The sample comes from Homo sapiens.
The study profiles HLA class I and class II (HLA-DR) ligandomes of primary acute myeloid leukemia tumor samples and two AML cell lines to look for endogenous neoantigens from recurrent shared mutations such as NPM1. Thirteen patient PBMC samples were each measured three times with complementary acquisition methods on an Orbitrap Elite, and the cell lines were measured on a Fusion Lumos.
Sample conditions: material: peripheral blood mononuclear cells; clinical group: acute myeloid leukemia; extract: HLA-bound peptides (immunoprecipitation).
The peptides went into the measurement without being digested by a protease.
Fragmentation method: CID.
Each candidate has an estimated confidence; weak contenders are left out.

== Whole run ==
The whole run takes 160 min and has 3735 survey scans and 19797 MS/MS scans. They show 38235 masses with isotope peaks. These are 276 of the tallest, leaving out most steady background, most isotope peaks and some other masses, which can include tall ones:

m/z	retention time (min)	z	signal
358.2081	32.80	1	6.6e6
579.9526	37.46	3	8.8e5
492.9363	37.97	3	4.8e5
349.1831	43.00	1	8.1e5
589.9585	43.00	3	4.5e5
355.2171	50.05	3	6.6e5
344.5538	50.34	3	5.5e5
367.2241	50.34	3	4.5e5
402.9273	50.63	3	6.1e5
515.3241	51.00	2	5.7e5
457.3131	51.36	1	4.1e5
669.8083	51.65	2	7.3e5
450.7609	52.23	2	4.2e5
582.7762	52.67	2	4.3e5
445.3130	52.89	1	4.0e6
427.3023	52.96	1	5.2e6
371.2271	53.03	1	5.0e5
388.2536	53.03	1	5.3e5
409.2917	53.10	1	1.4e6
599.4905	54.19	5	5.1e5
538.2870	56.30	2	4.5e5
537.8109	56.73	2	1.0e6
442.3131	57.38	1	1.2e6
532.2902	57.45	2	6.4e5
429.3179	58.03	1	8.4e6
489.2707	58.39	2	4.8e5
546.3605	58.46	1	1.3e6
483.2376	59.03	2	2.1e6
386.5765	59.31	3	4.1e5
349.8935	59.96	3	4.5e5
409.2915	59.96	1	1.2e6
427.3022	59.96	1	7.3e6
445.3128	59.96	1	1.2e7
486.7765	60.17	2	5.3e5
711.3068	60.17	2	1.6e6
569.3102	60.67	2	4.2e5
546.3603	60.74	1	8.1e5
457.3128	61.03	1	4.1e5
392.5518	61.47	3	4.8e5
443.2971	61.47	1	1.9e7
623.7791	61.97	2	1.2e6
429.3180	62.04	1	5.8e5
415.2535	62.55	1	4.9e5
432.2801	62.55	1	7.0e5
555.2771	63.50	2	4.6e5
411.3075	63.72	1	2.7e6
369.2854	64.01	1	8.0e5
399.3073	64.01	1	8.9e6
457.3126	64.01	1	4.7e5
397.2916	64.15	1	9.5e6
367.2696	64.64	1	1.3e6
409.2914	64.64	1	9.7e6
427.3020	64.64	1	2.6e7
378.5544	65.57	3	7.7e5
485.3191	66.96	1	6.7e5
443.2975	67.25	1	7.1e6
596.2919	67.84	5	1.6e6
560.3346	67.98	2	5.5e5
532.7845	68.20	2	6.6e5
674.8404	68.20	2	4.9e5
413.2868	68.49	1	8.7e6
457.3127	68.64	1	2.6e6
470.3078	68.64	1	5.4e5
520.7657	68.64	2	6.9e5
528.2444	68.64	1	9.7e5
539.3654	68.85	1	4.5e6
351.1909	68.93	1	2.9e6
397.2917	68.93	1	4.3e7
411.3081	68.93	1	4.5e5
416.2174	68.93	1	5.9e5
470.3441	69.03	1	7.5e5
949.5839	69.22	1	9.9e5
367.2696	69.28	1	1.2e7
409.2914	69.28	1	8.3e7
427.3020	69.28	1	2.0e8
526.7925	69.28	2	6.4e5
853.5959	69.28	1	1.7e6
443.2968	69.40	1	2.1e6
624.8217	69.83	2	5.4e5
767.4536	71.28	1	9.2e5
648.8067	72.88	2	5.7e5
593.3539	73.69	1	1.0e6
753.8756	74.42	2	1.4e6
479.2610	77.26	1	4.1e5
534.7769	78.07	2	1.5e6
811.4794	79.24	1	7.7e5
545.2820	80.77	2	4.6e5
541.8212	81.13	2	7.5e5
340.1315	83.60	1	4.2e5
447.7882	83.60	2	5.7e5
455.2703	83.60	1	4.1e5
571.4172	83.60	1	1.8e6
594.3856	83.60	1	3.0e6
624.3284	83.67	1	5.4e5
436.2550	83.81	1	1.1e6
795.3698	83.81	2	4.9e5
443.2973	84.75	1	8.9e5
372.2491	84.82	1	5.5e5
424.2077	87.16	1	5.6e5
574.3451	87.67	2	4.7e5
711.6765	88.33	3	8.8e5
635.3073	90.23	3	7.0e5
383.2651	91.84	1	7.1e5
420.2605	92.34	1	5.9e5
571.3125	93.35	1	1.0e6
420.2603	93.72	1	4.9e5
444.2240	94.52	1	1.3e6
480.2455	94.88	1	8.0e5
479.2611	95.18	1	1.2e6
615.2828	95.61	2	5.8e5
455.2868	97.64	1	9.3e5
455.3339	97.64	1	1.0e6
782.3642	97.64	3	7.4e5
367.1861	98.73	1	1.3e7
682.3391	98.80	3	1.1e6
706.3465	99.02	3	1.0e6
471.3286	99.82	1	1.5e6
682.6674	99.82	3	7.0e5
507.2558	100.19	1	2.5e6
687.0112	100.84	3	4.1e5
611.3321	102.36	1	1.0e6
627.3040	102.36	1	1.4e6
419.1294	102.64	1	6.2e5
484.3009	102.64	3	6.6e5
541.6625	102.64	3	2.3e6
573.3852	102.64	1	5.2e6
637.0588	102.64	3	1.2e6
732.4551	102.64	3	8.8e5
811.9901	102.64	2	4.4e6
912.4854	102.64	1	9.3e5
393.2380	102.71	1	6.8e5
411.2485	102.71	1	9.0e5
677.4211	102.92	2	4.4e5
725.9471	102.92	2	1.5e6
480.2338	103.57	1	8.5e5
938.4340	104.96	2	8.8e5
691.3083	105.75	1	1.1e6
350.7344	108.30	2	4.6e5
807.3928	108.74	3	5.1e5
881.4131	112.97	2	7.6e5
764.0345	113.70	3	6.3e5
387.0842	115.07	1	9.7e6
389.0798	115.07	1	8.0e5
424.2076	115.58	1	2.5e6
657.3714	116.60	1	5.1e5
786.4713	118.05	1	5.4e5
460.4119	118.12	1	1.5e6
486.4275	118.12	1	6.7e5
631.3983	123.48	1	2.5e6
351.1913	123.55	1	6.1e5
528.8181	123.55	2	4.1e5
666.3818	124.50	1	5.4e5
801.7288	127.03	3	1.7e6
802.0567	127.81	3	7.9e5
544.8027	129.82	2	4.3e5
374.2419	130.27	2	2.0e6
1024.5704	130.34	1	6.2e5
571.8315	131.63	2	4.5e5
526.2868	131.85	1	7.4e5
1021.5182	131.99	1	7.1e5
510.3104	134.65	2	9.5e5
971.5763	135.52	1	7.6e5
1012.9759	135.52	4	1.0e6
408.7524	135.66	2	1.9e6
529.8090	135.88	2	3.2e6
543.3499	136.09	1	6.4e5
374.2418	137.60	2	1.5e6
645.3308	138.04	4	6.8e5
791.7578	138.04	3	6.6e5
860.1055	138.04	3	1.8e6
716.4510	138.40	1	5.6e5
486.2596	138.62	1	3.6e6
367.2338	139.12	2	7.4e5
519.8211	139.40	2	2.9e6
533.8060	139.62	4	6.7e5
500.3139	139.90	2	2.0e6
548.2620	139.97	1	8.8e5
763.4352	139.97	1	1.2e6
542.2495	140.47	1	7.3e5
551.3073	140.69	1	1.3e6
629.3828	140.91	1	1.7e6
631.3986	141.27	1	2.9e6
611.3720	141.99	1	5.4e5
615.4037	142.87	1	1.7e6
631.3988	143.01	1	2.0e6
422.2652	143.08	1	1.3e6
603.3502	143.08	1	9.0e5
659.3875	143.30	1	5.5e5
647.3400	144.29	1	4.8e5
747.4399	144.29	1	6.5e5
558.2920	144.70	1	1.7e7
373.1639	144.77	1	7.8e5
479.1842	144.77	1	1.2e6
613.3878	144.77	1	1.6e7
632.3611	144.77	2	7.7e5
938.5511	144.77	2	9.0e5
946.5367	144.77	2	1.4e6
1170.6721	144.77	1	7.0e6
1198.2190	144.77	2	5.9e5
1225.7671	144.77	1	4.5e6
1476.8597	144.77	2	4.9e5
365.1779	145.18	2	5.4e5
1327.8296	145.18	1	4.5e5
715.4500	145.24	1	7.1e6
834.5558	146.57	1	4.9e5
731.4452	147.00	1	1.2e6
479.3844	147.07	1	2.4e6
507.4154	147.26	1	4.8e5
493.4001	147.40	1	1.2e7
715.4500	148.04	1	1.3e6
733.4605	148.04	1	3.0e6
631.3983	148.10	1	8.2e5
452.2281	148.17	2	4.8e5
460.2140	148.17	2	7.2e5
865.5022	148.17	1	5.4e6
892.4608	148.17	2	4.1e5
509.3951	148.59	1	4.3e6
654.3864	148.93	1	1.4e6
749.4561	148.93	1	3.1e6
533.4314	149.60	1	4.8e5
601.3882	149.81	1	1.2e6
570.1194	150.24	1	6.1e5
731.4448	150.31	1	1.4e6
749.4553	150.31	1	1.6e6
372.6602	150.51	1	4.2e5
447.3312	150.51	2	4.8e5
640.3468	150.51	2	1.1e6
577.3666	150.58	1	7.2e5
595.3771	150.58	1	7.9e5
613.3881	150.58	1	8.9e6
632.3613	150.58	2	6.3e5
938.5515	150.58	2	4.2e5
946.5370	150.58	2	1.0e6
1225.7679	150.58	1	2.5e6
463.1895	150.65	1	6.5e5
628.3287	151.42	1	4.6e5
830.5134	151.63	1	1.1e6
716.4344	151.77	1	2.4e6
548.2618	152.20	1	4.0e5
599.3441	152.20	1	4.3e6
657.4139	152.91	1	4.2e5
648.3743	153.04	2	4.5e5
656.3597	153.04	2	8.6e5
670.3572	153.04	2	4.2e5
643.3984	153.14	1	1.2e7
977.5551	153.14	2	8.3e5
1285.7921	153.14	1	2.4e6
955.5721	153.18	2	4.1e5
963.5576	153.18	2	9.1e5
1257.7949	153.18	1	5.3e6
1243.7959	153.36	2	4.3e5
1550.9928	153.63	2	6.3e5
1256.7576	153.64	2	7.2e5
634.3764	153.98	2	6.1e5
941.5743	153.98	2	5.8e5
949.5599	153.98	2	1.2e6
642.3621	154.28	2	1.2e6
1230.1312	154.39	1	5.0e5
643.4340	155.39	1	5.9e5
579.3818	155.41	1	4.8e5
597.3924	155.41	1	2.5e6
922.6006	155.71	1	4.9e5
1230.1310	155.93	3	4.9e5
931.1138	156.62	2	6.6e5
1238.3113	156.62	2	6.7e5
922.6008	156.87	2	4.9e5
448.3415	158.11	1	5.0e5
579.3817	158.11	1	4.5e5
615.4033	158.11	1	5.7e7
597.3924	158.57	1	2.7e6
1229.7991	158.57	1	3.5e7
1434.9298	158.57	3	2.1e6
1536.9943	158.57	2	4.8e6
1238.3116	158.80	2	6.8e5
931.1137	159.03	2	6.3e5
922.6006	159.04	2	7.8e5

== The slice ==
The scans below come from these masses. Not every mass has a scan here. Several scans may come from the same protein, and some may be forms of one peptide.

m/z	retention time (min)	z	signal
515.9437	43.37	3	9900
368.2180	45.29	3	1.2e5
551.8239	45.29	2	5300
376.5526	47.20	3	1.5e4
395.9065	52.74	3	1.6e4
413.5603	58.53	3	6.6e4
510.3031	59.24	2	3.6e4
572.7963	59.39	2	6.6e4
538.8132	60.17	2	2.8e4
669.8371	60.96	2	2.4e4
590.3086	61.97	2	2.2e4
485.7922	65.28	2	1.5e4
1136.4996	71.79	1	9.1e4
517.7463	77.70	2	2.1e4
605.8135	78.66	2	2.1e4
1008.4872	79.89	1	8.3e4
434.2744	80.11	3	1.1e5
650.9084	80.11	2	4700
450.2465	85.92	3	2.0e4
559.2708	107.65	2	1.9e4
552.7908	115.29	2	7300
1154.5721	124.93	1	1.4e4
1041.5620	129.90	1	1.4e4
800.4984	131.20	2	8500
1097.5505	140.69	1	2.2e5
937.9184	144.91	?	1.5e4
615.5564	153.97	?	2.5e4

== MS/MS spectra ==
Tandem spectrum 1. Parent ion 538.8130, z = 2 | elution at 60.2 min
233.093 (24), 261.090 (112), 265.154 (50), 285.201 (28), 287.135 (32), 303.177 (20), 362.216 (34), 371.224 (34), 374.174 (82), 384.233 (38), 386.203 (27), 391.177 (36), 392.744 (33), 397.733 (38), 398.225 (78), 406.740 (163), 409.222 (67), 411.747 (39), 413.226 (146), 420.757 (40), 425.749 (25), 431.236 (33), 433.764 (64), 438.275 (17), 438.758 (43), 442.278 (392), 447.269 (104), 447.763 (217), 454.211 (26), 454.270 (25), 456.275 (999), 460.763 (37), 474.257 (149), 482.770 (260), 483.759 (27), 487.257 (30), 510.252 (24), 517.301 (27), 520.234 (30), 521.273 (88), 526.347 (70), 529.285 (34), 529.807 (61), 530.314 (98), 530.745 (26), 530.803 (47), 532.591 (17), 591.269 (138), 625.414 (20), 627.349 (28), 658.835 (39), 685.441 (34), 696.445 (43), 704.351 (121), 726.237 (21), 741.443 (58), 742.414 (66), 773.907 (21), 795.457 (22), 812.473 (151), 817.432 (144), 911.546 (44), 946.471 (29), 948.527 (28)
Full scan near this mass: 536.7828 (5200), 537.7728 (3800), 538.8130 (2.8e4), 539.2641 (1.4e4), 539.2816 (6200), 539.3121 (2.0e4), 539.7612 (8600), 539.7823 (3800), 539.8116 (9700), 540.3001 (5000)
Peak annotations:
  265.15 y2
  948.53 y9
  285.20 b2
  526.35 b5
  741.44 b7
  371.22 b7++
  812.47 b8
  406.74 b8++
  911.55 b9
  456.28 b9++
  704.35 y7-NH3
  362.22 b7-H2O++
  795.46 b8-NH3
  397.73 b8-H2O++
  398.23 b8-NH3++
  447.27 b9-H2O++
  447.76 b9-NH3++
  529.81 precursor-H2O++
  287.14 SQA internal
  386.20 GISQ internal
Candidates:
1. KRAGISQAVF [near certain]
Source protein: DNA-binding protein SATB1 (SATB1, Q01826)

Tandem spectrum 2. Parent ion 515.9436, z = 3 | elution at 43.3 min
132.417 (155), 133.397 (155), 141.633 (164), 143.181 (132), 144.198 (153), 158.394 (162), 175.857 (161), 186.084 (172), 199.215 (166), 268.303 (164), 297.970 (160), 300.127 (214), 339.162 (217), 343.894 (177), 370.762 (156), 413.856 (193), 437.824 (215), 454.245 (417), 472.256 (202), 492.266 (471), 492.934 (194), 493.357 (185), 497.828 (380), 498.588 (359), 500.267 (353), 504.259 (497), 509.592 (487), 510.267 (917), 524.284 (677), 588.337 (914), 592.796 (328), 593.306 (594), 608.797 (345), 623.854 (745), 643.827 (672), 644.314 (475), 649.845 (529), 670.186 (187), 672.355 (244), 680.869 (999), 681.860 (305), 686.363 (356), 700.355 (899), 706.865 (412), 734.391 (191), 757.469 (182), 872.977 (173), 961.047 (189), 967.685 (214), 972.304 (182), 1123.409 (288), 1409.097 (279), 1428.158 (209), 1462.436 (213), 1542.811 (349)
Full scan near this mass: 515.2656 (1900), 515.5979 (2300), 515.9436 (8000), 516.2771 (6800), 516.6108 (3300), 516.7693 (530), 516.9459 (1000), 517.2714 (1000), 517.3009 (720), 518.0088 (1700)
Peak annotations:
  524.28 y10++
  588.34 y11++
  623.85 y12++
  680.87 y13++
  492.27 y14+++
  186.08 b2
  300.13 b3
  643.83 b13++
  700.36 b14++
  672.36 y13-NH3++
  510.27 precursor-NH3+++
Candidates:
1. ANNAKAMSARAEAIK [very likely]
Source protein: Large ribosomal subunit protein eL29 (RPL29, P47914)

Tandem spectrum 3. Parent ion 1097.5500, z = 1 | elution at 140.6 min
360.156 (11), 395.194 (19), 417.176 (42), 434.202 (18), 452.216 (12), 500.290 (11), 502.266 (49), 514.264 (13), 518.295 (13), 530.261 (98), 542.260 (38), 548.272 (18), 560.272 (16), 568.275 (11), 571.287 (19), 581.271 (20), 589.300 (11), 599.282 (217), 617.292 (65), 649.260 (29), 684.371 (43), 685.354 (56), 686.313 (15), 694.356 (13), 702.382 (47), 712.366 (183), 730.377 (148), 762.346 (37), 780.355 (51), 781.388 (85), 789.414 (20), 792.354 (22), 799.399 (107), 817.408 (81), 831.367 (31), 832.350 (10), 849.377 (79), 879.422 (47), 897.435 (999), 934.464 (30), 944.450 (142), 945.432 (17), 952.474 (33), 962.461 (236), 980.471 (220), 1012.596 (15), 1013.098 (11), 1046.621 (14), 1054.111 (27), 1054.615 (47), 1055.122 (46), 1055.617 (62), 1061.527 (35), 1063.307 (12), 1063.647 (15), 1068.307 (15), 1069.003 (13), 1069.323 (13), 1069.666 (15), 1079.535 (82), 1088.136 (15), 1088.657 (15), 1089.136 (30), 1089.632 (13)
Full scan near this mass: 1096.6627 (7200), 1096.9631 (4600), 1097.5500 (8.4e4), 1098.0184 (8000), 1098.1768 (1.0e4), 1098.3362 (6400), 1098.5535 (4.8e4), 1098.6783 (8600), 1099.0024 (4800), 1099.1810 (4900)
Peak annotations:
  685.35 y6
  897.44 y8
  560.27 b5
  617.29 b6
  730.38 b7
  817.41 b8
  980.47 b9
  879.42 y8-H2O
  542.26 b5-H2O
  599.28 b6-H2O
  712.37 b7-H2O
  799.40 b8-H2O
  962.46 b9-H2O
  589.30 a6
  702.38 a7
  789.41 a8
  952.47 a9
  1079.54 precursor-H2O
  360.16 PDF internal
  417.18 PDFG internal
  530.26 PDFGI internal
Candidates:
1. SLPDFGISYV [near certain]
Source protein: Fermitin family homolog 3 (FERMT3, Q86UX7)

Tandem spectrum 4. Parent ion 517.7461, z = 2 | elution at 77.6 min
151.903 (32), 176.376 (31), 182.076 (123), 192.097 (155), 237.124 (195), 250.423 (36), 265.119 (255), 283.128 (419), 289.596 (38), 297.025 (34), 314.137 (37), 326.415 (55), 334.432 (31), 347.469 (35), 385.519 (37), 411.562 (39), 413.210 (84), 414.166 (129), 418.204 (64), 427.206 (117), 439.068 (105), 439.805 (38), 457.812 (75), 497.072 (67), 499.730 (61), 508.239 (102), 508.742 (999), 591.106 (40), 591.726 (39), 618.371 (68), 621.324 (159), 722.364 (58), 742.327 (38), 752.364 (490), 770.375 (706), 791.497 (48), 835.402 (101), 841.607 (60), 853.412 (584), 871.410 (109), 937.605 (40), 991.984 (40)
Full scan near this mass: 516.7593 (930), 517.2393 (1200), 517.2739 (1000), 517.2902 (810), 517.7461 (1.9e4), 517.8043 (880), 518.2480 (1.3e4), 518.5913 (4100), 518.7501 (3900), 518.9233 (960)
Peak annotations:
  283.13 y2
  414.17 y3
  770.38 y6
  265.12 b2
  508.24 b4
  621.32 b5
  752.36 b6
  853.41 b7
  427.21 b7++
  835.40 b7-H2O
  418.20 b7-H2O++
  237.12 a2
  508.74 precursor-H2O++
Candidates:
1. YTDKIMTY [near certain]
Source protein: Cytosolic purine 5'-nucleotidase (NT5C2, P49902)

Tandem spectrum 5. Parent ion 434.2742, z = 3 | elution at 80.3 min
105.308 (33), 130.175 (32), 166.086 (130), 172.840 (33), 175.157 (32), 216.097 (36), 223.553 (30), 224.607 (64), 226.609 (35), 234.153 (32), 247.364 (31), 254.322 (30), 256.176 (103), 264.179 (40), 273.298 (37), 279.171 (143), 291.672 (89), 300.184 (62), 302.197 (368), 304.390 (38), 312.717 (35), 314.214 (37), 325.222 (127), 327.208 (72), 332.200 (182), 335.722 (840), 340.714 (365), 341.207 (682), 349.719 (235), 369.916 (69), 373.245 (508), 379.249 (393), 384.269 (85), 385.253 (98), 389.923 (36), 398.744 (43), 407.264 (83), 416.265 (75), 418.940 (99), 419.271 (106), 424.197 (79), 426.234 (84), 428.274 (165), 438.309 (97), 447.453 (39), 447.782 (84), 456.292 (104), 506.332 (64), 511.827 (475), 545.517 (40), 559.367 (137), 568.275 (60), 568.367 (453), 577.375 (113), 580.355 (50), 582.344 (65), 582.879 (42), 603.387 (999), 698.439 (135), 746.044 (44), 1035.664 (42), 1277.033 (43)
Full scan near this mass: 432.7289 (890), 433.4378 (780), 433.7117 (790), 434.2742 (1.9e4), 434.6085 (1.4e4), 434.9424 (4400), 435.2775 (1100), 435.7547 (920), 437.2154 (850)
Peak annotations:
  166.09 y1
  279.17 y2
  407.26 y3
  506.33 y4
  603.39 y5
  302.20 y5++
  256.18 b2
  384.27 b3
  300.18 b5++
  698.44 b6
  349.72 b6++
  447.78 b8++
  511.83 b9++
  568.37 b10++
  291.67 b5-NH3++
  340.71 b6-H2O++
  341.21 b6-NH3++
  559.37 b10-H2O++
  428.27 precursor-H2O+++
  216.10 TN internal
  325.22 PVK internal
  438.31 PVKL internal
Candidates:
1. RVKTNVPVKLF [near certain]
Source protein: RNA-binding protein Raly (RALY, Q9UKM9)

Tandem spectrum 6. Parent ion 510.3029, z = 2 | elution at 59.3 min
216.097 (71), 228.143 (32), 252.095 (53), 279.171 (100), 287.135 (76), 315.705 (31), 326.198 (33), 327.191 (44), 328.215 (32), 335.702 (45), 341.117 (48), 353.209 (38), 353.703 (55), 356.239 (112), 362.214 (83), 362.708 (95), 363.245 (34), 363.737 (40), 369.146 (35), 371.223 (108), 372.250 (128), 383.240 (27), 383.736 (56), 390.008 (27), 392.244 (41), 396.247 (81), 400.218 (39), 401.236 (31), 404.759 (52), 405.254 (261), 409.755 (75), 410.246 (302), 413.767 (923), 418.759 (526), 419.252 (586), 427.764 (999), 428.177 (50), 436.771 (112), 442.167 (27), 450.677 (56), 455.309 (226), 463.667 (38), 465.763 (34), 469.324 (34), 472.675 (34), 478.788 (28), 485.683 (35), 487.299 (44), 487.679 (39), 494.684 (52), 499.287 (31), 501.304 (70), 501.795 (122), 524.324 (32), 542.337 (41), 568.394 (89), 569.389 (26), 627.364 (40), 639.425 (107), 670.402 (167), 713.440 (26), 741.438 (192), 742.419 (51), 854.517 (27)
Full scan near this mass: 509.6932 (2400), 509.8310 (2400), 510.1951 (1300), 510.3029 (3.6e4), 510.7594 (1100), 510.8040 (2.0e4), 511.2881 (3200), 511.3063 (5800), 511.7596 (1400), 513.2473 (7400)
Peak annotations:
  279.17 y2
  228.14 b2
  356.24 b3
  455.31 b4
  542.34 b5
  670.40 b6
  335.70 b6++
  741.44 b7
  371.22 b7++
  854.52 b8
  427.76 b8++
  524.32 b5-H2O
  327.19 b6-NH3++
  362.21 b7-H2O++
  362.71 b7-NH3++
  418.76 b8-H2O++
  419.25 b8-NH3++
  713.44 a7
  501.30 precursor-H2O++
  501.80 precursor-NH3++
  216.10 SQ internal
  287.14 SQA internal
  400.22 SQAL internal
Candidates:
1. RAKVSQALF [near certain]
Source protein: DNA-binding protein SATB1 (SATB1, Q01826) (or a close relative)

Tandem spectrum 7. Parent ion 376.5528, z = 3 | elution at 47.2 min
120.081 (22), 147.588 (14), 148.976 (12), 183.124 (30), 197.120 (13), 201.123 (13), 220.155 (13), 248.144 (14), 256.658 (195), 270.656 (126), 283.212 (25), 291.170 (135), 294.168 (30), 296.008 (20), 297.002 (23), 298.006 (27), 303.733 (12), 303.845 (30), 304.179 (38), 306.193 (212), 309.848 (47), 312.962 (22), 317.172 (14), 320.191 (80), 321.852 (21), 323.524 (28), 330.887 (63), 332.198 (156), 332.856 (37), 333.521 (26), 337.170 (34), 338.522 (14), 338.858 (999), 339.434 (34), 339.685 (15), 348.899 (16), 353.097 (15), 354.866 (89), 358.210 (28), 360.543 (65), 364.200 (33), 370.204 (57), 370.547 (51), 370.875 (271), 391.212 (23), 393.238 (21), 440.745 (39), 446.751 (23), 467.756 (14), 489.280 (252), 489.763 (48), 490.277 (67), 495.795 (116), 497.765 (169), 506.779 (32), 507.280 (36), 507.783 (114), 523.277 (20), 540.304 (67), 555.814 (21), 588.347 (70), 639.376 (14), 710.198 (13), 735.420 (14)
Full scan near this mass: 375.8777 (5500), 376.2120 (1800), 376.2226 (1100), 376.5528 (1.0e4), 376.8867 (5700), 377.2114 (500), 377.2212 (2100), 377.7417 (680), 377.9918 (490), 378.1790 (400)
Peak annotations:
  489.28 y4
  588.35 y5
  735.42 y6
  495.80 y8++
  294.17 b2
  147.59 b2++
  393.24 b3
  197.12 b3++
  540.30 b4
  270.66 b4++
  639.38 b5
  320.19 b5++
  201.12 y2-H2O
  358.21 y3-NH3
  523.28 b4-NH3
  446.75 b7-NH3++
  370.55 precursor-H2O+++
  370.88 precursor-NH3+++
  120.08 imm F
Candidates:
1. HRVFVNRSL [near certain]
Source protein: Cytosolic purine 5'-nucleotidase (NT5C2, P49902)

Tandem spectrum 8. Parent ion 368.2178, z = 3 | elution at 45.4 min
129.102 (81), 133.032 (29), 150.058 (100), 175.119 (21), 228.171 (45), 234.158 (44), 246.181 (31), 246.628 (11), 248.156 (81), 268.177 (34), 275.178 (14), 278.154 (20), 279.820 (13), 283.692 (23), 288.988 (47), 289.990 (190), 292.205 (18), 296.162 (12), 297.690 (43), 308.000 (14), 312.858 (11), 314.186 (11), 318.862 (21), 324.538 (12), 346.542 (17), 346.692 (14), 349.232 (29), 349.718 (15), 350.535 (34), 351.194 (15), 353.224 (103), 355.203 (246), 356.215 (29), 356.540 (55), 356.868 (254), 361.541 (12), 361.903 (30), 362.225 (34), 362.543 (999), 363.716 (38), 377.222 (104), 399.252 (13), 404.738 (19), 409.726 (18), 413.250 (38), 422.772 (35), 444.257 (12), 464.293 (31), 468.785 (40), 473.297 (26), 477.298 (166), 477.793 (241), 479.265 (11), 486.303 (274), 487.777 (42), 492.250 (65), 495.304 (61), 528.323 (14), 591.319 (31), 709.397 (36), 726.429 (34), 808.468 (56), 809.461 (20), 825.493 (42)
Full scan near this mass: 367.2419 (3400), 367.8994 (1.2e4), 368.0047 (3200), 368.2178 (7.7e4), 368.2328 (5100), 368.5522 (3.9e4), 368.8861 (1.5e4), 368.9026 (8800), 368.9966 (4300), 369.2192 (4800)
Peak annotations:
  150.06 y1
  278.15 y2
  377.22 y3
  492.25 y4
  246.63 y4++
  591.32 y5
  296.16 y5++
  409.73 y7++
  487.78 y8++
  726.43 b6
  363.72 b6++
  825.49 b7
  413.25 b7++
  477.30 b8++
  479.27 y8-NH3++
  268.18 b2-NH3
  495.30 b4-NH3
  248.16 b4-NH3++
  297.69 b5-NH3++
  709.40 b6-NH3
  355.20 b6-NH3++
  808.47 b7-NH3
  404.74 b7-NH3++
  468.79 b8-NH3++
  362.54 precursor-NH3+++
  228.17 VK internal
Candidates:
1. KRVQVDVKM [near certain]
Source protein: Transcription intermediary factor 1-beta (TRIM28, Q13263)

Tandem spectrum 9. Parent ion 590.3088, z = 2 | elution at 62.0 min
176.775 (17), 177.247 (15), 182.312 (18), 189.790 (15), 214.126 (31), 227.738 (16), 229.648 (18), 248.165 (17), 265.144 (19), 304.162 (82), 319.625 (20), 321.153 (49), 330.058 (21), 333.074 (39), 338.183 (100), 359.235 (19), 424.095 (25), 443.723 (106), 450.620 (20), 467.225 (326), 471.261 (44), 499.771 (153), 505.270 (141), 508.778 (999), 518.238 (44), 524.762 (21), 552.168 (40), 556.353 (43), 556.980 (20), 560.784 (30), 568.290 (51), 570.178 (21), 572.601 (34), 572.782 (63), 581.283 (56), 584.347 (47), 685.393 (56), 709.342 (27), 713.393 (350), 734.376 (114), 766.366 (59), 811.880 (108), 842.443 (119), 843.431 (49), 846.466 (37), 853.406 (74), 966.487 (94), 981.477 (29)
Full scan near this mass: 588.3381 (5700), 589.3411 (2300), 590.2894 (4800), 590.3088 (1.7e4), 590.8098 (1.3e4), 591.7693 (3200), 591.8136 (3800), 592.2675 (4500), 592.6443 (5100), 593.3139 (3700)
Peak annotations:
  338.18 y2
  467.23 y3
  709.34 y5
  766.37 y6
  853.41 y7
  966.49 y8
  214.13 b2
  471.26 b5
  584.35 b6
  713.39 b7
  842.44 b8
  499.77 b9++
  321.15 y2-NH3
  556.35 a6
  685.39 a7
Candidates:
1. GRLSGIEERY [near certain]
Source protein: Spectrin beta chain, non-erythrocytic 1 (SPTBN1, Q01082)

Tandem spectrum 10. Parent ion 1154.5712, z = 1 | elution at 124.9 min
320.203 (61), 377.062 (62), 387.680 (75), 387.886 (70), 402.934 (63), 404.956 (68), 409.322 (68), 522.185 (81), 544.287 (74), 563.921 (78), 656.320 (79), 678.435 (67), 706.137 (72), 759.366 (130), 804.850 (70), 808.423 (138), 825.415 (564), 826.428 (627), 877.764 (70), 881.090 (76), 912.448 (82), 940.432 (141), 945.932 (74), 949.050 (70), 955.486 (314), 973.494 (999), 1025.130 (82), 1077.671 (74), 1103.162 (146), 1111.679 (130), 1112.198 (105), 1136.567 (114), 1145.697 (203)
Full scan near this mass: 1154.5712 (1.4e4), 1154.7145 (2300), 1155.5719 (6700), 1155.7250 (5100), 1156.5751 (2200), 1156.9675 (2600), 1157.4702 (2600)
Peak annotations:
  825.42 y7
  940.43 y8
  656.32 b6
  826.43 b8
  973.49 b9
  808.42 b8-H2O
  955.49 b9-H2O
  1136.57 precursor-H2O
Candidates:
1. TLDPQTGLFY [near certain]
Source protein: BRCA2-interacting transcriptional repressor EMSY (EMSY, Q7Z589)

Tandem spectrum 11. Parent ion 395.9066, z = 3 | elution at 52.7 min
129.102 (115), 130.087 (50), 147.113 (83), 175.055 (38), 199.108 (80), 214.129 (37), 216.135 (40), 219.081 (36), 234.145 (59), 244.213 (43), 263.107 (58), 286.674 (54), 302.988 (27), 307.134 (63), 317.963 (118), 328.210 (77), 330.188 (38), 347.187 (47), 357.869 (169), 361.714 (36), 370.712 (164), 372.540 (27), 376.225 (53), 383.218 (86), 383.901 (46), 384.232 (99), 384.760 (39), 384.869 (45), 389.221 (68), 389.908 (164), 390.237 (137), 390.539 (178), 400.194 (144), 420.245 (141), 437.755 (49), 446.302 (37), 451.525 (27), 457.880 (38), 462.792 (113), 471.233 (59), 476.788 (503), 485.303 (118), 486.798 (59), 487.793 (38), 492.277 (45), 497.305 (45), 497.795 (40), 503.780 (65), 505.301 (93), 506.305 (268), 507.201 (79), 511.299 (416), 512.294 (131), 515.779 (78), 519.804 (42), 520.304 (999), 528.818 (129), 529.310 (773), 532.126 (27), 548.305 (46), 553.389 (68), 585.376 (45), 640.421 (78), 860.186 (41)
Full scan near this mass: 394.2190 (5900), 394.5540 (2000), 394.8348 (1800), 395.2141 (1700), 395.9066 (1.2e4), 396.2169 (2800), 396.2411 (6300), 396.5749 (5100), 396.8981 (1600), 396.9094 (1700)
Peak annotations:
  147.11 y1
  234.15 y2
  446.30 y4
  486.80 y9++
  214.13 b2
  400.19 b4
  471.23 b5
  370.71 b7++
  420.25 b8++
  476.79 b9++
  520.30 b10++
  129.10 y1-H2O
  130.09 y1-NH3
  216.14 y2-H2O
  585.38 y5-NH3
  384.76 y7-H2O++
  511.30 b10-H2O++
  389.91 precursor-H2O+++
Candidates:
1. GRADALRVLSK [near certain]
Source protein: IGF-like family receptor 1 (IGFLR1, Q9H665)

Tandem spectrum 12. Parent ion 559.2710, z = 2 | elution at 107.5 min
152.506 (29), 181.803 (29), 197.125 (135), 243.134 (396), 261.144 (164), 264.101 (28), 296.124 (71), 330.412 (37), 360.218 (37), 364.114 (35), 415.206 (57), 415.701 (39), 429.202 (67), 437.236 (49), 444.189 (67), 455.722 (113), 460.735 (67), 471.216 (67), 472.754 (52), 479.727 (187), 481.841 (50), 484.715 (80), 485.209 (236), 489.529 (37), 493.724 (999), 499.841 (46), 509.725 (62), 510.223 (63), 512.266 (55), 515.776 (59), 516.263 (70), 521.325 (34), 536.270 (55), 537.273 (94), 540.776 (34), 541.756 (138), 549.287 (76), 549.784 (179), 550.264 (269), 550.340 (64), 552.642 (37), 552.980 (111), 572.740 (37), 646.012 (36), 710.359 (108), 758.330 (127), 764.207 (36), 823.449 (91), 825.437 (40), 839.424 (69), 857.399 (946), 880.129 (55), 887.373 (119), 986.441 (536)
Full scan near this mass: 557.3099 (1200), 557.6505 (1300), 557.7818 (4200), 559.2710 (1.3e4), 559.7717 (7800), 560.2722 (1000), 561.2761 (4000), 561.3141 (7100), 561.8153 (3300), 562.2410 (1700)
Peak annotations:
  261.14 y2
  758.33 b6
  857.40 b7
  429.20 b7++
  986.44 b8
  493.72 b8++
  243.13 y2-H2O
  484.72 b8-H2O++
  485.21 b8-NH3++
  550.26 precursor-H2O++
Candidates:
1. FLHDNMVEI [likely]
Source protein: DNA ligase 3 (LIG3, P49916), if the peptide is right

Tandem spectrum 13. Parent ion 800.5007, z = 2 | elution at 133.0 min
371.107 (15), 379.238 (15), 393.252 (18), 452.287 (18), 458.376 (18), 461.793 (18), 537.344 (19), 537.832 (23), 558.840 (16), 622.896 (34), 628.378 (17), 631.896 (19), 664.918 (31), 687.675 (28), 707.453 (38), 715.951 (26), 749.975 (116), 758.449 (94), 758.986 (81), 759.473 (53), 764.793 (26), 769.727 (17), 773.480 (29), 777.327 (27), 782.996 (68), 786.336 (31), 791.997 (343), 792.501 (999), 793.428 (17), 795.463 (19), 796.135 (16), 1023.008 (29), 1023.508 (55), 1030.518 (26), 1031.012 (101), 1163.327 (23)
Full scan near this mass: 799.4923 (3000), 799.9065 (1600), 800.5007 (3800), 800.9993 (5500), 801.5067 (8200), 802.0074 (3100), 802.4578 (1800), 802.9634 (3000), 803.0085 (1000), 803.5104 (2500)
Peak annotations: no ion series assigned
Candidates: no peptide assigned

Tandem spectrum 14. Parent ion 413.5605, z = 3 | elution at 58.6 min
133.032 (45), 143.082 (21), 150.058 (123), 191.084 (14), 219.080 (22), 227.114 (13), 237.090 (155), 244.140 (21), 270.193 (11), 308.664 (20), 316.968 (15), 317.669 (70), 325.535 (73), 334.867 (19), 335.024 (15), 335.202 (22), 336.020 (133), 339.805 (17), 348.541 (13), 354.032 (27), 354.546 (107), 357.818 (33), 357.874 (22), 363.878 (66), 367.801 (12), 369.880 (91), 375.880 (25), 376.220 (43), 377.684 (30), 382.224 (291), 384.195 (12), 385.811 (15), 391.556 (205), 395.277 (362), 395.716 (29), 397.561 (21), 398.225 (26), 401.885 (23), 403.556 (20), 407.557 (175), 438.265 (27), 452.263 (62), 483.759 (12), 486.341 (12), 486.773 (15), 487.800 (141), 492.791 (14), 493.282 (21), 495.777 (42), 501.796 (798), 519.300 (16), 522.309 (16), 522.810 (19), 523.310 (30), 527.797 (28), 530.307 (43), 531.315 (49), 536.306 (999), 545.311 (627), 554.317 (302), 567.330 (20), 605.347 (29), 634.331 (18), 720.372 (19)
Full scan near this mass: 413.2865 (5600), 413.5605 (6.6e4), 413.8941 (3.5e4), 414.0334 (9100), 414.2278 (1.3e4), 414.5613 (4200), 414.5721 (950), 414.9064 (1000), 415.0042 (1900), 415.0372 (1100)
Peak annotations:
  150.06 y1
  237.09 y2
  605.35 y5
  720.37 y6
  244.14 b2
  519.30 b4
  634.33 b5
  317.67 b5++
  395.72 b6++
  452.26 b7++
  501.80 b8++
  545.31 b9++
  219.08 y2-H2O
  227.11 b2-NH3
  308.66 b5-H2O++
  492.79 b8-H2O++
  493.28 b8-NH3++
  536.31 b9-H2O++
  407.56 precursor-H2O+++
  270.19 RI internal
Candidates:
1. SRFKDRIVSM [near certain]
Source protein: Cohesin subunit SA-2 (STAG2, Q8N3U4)

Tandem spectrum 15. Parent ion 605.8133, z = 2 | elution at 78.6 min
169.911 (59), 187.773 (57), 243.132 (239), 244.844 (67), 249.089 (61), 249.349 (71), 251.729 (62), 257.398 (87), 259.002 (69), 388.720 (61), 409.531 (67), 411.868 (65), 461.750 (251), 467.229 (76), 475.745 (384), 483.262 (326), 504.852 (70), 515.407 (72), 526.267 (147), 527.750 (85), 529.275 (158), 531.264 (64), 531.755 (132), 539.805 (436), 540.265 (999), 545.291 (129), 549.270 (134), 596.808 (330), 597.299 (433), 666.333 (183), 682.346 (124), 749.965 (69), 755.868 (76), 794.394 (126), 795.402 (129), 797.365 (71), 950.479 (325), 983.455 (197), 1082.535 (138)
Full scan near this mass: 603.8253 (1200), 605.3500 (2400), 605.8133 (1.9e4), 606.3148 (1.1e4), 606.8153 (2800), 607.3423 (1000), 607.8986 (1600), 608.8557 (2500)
Peak annotations:
  545.29 y5
  682.35 y6
  983.46 y8
  529.28 b4
  666.33 b5
  794.39 b6
  950.48 b8
  475.75 b8++
  540.27 b9++
  243.13 y2-H2O
  467.23 b8-NH3++
  531.26 b9-H2O++
  531.76 b9-NH3++
  596.81 precursor-H2O++
  597.30 precursor-NH3++
  795.40 b6 iso1
Candidates:
1. KVWDHQGVEL [near certain]
Source protein: Telomerase protein component 1 (TEP1, Q99973)

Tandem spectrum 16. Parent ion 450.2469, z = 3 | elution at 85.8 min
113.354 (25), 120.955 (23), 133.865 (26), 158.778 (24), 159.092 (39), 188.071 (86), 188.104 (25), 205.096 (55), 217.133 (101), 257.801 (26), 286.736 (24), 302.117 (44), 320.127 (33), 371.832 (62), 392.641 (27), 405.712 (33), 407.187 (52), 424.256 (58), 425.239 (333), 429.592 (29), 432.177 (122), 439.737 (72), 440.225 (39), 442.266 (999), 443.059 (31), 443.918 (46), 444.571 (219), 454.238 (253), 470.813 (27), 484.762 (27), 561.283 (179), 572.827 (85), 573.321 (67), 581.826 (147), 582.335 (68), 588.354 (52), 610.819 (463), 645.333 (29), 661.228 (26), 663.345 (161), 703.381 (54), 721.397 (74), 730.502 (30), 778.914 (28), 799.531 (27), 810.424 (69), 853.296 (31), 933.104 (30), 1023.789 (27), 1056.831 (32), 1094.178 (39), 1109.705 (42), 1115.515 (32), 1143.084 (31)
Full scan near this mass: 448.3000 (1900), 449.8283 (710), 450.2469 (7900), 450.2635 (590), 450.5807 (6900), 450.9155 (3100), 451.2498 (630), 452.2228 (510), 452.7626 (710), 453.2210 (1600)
Peak annotations:
  205.10 y1
  320.13 y2
  663.35 y5
  810.42 y6
  405.71 y6++
  454.24 y7++
  561.28 y9++
  610.82 y10++
  442.27 b4
  572.83 b10++
  302.12 y2-H2O
  645.33 y5-H2O
  424.26 b4-H2O
  425.24 b4-NH3
  444.57 precursor-NH3+++
  588.35 PFSKK internal
  703.38 PFSKKD internal
  159.09 imm W
Candidates:
1. KVVDPFSKKDW [near certain]
Source protein: Small ribosomal subunit protein eS1 (RPS3A, P61247)

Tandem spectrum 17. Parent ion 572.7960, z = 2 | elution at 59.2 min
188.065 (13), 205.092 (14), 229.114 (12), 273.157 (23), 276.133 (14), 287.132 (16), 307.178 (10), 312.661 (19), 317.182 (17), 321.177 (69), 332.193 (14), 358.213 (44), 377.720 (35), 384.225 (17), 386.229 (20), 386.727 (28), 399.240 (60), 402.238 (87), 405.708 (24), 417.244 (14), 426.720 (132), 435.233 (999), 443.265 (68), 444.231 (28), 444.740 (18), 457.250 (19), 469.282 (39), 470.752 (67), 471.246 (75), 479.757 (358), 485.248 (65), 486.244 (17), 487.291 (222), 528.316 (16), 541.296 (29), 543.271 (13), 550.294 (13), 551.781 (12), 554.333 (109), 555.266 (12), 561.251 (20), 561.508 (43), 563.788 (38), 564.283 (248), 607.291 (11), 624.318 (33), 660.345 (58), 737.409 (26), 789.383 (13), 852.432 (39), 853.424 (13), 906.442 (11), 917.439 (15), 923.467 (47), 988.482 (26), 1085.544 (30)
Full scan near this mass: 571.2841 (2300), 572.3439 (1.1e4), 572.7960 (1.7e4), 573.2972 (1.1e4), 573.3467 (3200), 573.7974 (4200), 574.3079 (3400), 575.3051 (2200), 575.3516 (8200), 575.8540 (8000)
Peak annotations:
  276.13 y2
  660.35 y5
  789.38 y6
  917.44 y7
  988.48 y8
  485.25 b4
  321.18 b5++
  377.72 b6++
  435.23 b7++
  470.75 b8++
  624.32 b5-NH3
  312.66 b5-NH3++
  737.41 b6-NH3
  852.43 b7-NH3
  426.72 b7-NH3++
  923.47 b8-NH3
  457.25 a4
  563.79 precursor-H2O++
  564.28 precursor-NH3++
Candidates:
1. RAQERIDAW [near certain]
Source protein: Protein SON (SON, P18583)

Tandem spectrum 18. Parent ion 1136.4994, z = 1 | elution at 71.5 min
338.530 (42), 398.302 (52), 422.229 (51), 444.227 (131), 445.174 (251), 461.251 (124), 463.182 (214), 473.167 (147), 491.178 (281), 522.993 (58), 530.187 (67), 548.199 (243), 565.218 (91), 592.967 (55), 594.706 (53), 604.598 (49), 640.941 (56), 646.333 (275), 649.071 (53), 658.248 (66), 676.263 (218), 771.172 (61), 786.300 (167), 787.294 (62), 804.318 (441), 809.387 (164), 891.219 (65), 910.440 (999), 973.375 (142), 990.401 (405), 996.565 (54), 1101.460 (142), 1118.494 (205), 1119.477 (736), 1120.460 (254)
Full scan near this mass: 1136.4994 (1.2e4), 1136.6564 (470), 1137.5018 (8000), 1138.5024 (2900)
Peak annotations:
  461.25 y3
  646.33 y5
  809.39 y6
  910.44 y7
  491.18 b4
  548.20 b5
  676.26 b6
  804.32 b7
  990.40 b8
  473.17 b4-H2O
  530.19 b5-H2O
  658.25 b6-H2O
  786.30 b7-H2O
  787.29 b7-NH3
  973.38 b8-NH3
  463.18 a4
  1118.49 precursor-H2O
  1119.48 precursor-NH3
Candidates:
1. [Gln->pyro-Glu]-QDTYGQQWK [near certain]
Source protein: Heterogeneous nuclear ribonucleoprotein R (HNRNPR, O43390)

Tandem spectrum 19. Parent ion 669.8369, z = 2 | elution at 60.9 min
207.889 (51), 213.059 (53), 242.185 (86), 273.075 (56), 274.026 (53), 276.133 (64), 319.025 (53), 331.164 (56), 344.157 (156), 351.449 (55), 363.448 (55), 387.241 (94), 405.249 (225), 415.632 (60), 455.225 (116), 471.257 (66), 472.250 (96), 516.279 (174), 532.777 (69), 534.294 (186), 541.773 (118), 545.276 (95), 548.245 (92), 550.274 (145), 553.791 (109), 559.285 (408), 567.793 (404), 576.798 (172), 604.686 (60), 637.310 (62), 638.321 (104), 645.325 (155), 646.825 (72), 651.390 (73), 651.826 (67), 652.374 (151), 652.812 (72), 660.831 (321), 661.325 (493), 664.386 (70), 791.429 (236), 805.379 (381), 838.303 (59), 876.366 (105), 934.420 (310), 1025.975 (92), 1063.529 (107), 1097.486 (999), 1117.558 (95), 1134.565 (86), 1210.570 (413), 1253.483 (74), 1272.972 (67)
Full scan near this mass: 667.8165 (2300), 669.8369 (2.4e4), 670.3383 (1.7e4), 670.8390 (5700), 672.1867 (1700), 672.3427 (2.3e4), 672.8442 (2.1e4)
Peak annotations:
  276.13 y2
  548.25 y5
  805.38 y7
  934.42 y8
  1097.49 y9
  1210.57 y10
  242.19 b2
  405.25 b3
  534.29 b4
  791.43 b6
  1063.53 b9
  1134.57 b10
  567.79 b10++
  387.24 b3-H2O
  516.28 b4-H2O
  645.33 b5-H2O
  1117.56 b10-NH3
  559.29 b10-NH3++
  660.83 precursor-H2O++
  661.33 precursor-NH3++
  344.16 TGNA internal
Candidates:
1. KLYEEKTGNAW [near certain]
Source protein: Poly [ADP-ribose] polymerase 1 (PARP1, P09874)

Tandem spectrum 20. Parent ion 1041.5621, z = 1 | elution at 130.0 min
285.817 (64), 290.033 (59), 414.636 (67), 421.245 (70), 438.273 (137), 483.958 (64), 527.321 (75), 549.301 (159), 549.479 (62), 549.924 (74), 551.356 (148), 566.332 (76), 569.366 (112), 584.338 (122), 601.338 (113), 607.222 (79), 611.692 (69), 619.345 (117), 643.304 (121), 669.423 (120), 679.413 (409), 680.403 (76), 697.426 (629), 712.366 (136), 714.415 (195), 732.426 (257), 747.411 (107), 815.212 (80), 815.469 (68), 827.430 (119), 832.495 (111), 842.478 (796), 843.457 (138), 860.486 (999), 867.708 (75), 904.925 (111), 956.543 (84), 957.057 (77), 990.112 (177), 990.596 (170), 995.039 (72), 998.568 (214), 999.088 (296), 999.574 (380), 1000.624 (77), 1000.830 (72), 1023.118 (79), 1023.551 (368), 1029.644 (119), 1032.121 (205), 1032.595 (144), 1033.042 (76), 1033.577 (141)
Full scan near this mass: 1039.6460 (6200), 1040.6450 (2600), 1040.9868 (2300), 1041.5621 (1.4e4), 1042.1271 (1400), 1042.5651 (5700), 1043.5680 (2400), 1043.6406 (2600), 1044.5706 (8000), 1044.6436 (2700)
Peak annotations:
  643.30 y5
  827.43 y7
  527.32 b5
  584.34 b6
  697.43 b7
  860.49 b8
  566.33 b6-H2O
  679.41 b7-H2O
  680.40 b7-NH3
  842.48 b8-H2O
  843.46 b8-NH3
  832.50 a8
  1023.55 precursor-H2O
Candidates:
1. LTALQGLYY [likely]
2. TLAVAAGLYY [long shot]
3. TPSIKGLYY [long shot]
The evidence is split between these peptides.
Source protein: Cohesin subunit SA-2 (STAG2, Q8N3U4), if the peptide is right

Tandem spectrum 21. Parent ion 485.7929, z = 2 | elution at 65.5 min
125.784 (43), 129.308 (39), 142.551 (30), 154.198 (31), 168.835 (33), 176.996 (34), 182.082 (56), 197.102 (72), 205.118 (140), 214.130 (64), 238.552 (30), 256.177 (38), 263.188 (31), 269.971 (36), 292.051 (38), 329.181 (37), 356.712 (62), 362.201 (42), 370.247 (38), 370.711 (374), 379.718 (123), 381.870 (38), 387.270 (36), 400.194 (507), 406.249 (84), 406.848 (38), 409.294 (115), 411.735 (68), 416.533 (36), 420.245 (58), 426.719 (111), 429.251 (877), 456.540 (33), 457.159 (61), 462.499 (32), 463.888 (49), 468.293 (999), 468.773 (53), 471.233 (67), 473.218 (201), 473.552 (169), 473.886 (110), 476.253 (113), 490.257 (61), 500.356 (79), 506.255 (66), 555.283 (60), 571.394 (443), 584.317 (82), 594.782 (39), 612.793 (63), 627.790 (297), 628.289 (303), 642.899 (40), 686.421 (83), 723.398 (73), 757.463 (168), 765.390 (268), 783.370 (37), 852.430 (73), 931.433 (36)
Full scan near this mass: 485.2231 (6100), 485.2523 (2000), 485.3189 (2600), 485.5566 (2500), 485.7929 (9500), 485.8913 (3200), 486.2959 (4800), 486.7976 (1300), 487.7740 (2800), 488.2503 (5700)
Compared with scan 11, the neutral mass is about 215.13 Da lighter. Recurring here: scan 11's b2, b4, b5, b7++ and b8++.
Peak annotations:
  387.27 y3
  500.36 y4
  571.39 y5
  686.42 y6
  757.46 y7
  214.13 b2
  400.19 b4
  471.23 b5
  584.32 b6
  370.71 b7++
  420.25 b8++
  370.25 y3-NH3
  197.10 b2-NH3
  723.40 b7-NH3
  362.20 b7-NH3++
  411.74 b8-NH3++
Candidates:
1. GRADALRVL [near certain]
Source protein: IGF-like family receptor 1 (IGFLR1, Q9H665)

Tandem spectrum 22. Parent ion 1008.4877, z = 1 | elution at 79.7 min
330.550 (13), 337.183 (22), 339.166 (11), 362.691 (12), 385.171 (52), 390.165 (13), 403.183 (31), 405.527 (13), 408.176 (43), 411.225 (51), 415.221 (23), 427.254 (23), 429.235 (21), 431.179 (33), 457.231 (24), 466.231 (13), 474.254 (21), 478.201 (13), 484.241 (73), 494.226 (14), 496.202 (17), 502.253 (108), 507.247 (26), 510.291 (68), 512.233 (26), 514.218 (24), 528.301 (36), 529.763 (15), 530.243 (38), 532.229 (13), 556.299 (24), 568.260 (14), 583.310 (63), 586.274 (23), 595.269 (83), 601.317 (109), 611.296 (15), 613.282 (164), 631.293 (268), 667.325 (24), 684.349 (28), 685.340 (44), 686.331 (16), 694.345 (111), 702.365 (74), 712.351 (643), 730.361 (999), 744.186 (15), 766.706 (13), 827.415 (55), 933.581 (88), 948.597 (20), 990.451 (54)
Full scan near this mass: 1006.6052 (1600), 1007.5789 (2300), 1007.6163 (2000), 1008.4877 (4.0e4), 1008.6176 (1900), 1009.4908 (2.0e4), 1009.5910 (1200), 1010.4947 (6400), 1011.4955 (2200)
Peak annotations:
  408.18 y3
  507.25 y4
  403.18 b4
  502.25 b5
  601.32 b6
  730.36 b7
  827.42 b8
  390.17 y3-H2O
  385.17 b4-H2O
  484.24 b5-H2O
  583.31 b6-H2O
  712.35 b7-H2O
  474.25 a5
  702.37 a7
  415.22 DTVV internal
  429.24 TVVE internal
Candidates:
1. VSDTVVEPY [near certain]
Source protein: Tubulin beta chain (TUBB, P07437) (or a close relative)

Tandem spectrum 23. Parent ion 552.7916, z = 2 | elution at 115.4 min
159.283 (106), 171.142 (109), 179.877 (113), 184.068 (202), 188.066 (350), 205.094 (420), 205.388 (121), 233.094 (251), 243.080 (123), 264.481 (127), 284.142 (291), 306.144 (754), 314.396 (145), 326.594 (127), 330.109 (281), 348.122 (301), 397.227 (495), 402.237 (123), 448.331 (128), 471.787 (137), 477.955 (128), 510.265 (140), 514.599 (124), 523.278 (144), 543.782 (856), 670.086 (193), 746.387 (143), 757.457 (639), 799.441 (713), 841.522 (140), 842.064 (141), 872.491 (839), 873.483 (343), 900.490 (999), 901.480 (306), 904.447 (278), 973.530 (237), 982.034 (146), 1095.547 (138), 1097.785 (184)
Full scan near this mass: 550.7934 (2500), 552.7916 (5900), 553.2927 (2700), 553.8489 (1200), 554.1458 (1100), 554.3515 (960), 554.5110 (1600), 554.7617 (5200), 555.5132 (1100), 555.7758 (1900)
Peak annotations:
  205.09 y1
  306.14 y2
  757.46 y6
  872.49 y7
  973.53 y8
  233.09 b2
  348.12 b3
  799.44 b7
  900.49 b8
  330.11 b3-H2O
  543.78 precursor-H2O++
Candidates:
1. MTDPKLITW [near certain]
Source protein: Glutathione peroxidase 1 (GPX1, P07203)

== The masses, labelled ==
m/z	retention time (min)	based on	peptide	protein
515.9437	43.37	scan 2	ANNAKAMSARAEAIK	RPL29
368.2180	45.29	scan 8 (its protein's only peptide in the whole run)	KRVQVDVKM	TRIM28 (rests on one peptide)
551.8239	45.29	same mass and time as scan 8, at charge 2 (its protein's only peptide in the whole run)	KRVQVDVKM	TRIM28 (rests on one peptide)
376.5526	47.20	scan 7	HRVFVNRSL	NT5C2
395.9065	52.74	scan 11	GRADALRVLSK	IGFLR1
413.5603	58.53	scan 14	SRFKDRIVSM	STAG2
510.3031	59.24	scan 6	RAKVSQALF	SATB1 (or a close relative)
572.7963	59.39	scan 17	RAQERIDAW	SON
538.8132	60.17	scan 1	KRAGISQAVF	SATB1
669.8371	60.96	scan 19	KLYEEKTGNAW	PARP1
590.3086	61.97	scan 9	GRLSGIEERY	SPTBN1
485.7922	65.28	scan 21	GRADALRVL	IGFLR1
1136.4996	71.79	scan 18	[Gln->pyro-Glu]-QDTYGQQWK	HNRNPR
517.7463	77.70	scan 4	YTDKIMTY	NT5C2
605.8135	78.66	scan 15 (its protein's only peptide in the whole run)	KVWDHQGVEL	TEP1 (rests on one peptide)
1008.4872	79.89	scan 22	VSDTVVEPY	TUBB (or a close relative)
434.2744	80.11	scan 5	RVKTNVPVKLF	RALY
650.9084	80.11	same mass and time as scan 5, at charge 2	RVKTNVPVKLF	RALY
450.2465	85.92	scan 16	KVVDPFSKKDW	RPS3A
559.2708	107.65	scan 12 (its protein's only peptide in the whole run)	FLHDNMVEI (uncertain)	LIG3, if the peptide is right (rests on one peptide)
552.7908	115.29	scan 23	MTDPKLITW	GPX1
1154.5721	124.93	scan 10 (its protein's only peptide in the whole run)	TLDPQTGLFY	EMSY (rests on one peptide)
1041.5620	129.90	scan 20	LTALQGLYY (uncertain)	STAG2, if the peptide is right
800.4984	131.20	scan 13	unknown	-
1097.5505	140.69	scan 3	SLPDFGISYV	FERMT3
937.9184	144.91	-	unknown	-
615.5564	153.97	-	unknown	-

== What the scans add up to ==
- Scans 1 and 6: 2 peptides of DNA-binding protein SATB1 (SATB1, Q01826). These scans cover residues 384-393 and 508-516 of its 763 residues. 1 of the peptides could also come from a close relative.
- Scans 4 and 7: 2 peptides of Cytosolic purine 5'-nucleotidase (NT5C2, P49902). These scans cover residues 33-41 and 255-262 of its 561 residues.
- Scans 11 and 21: 2 peptides of IGF-like family receptor 1 (IGFLR1, Q9H665). These scans cover residues 336-346 of its 355 residues.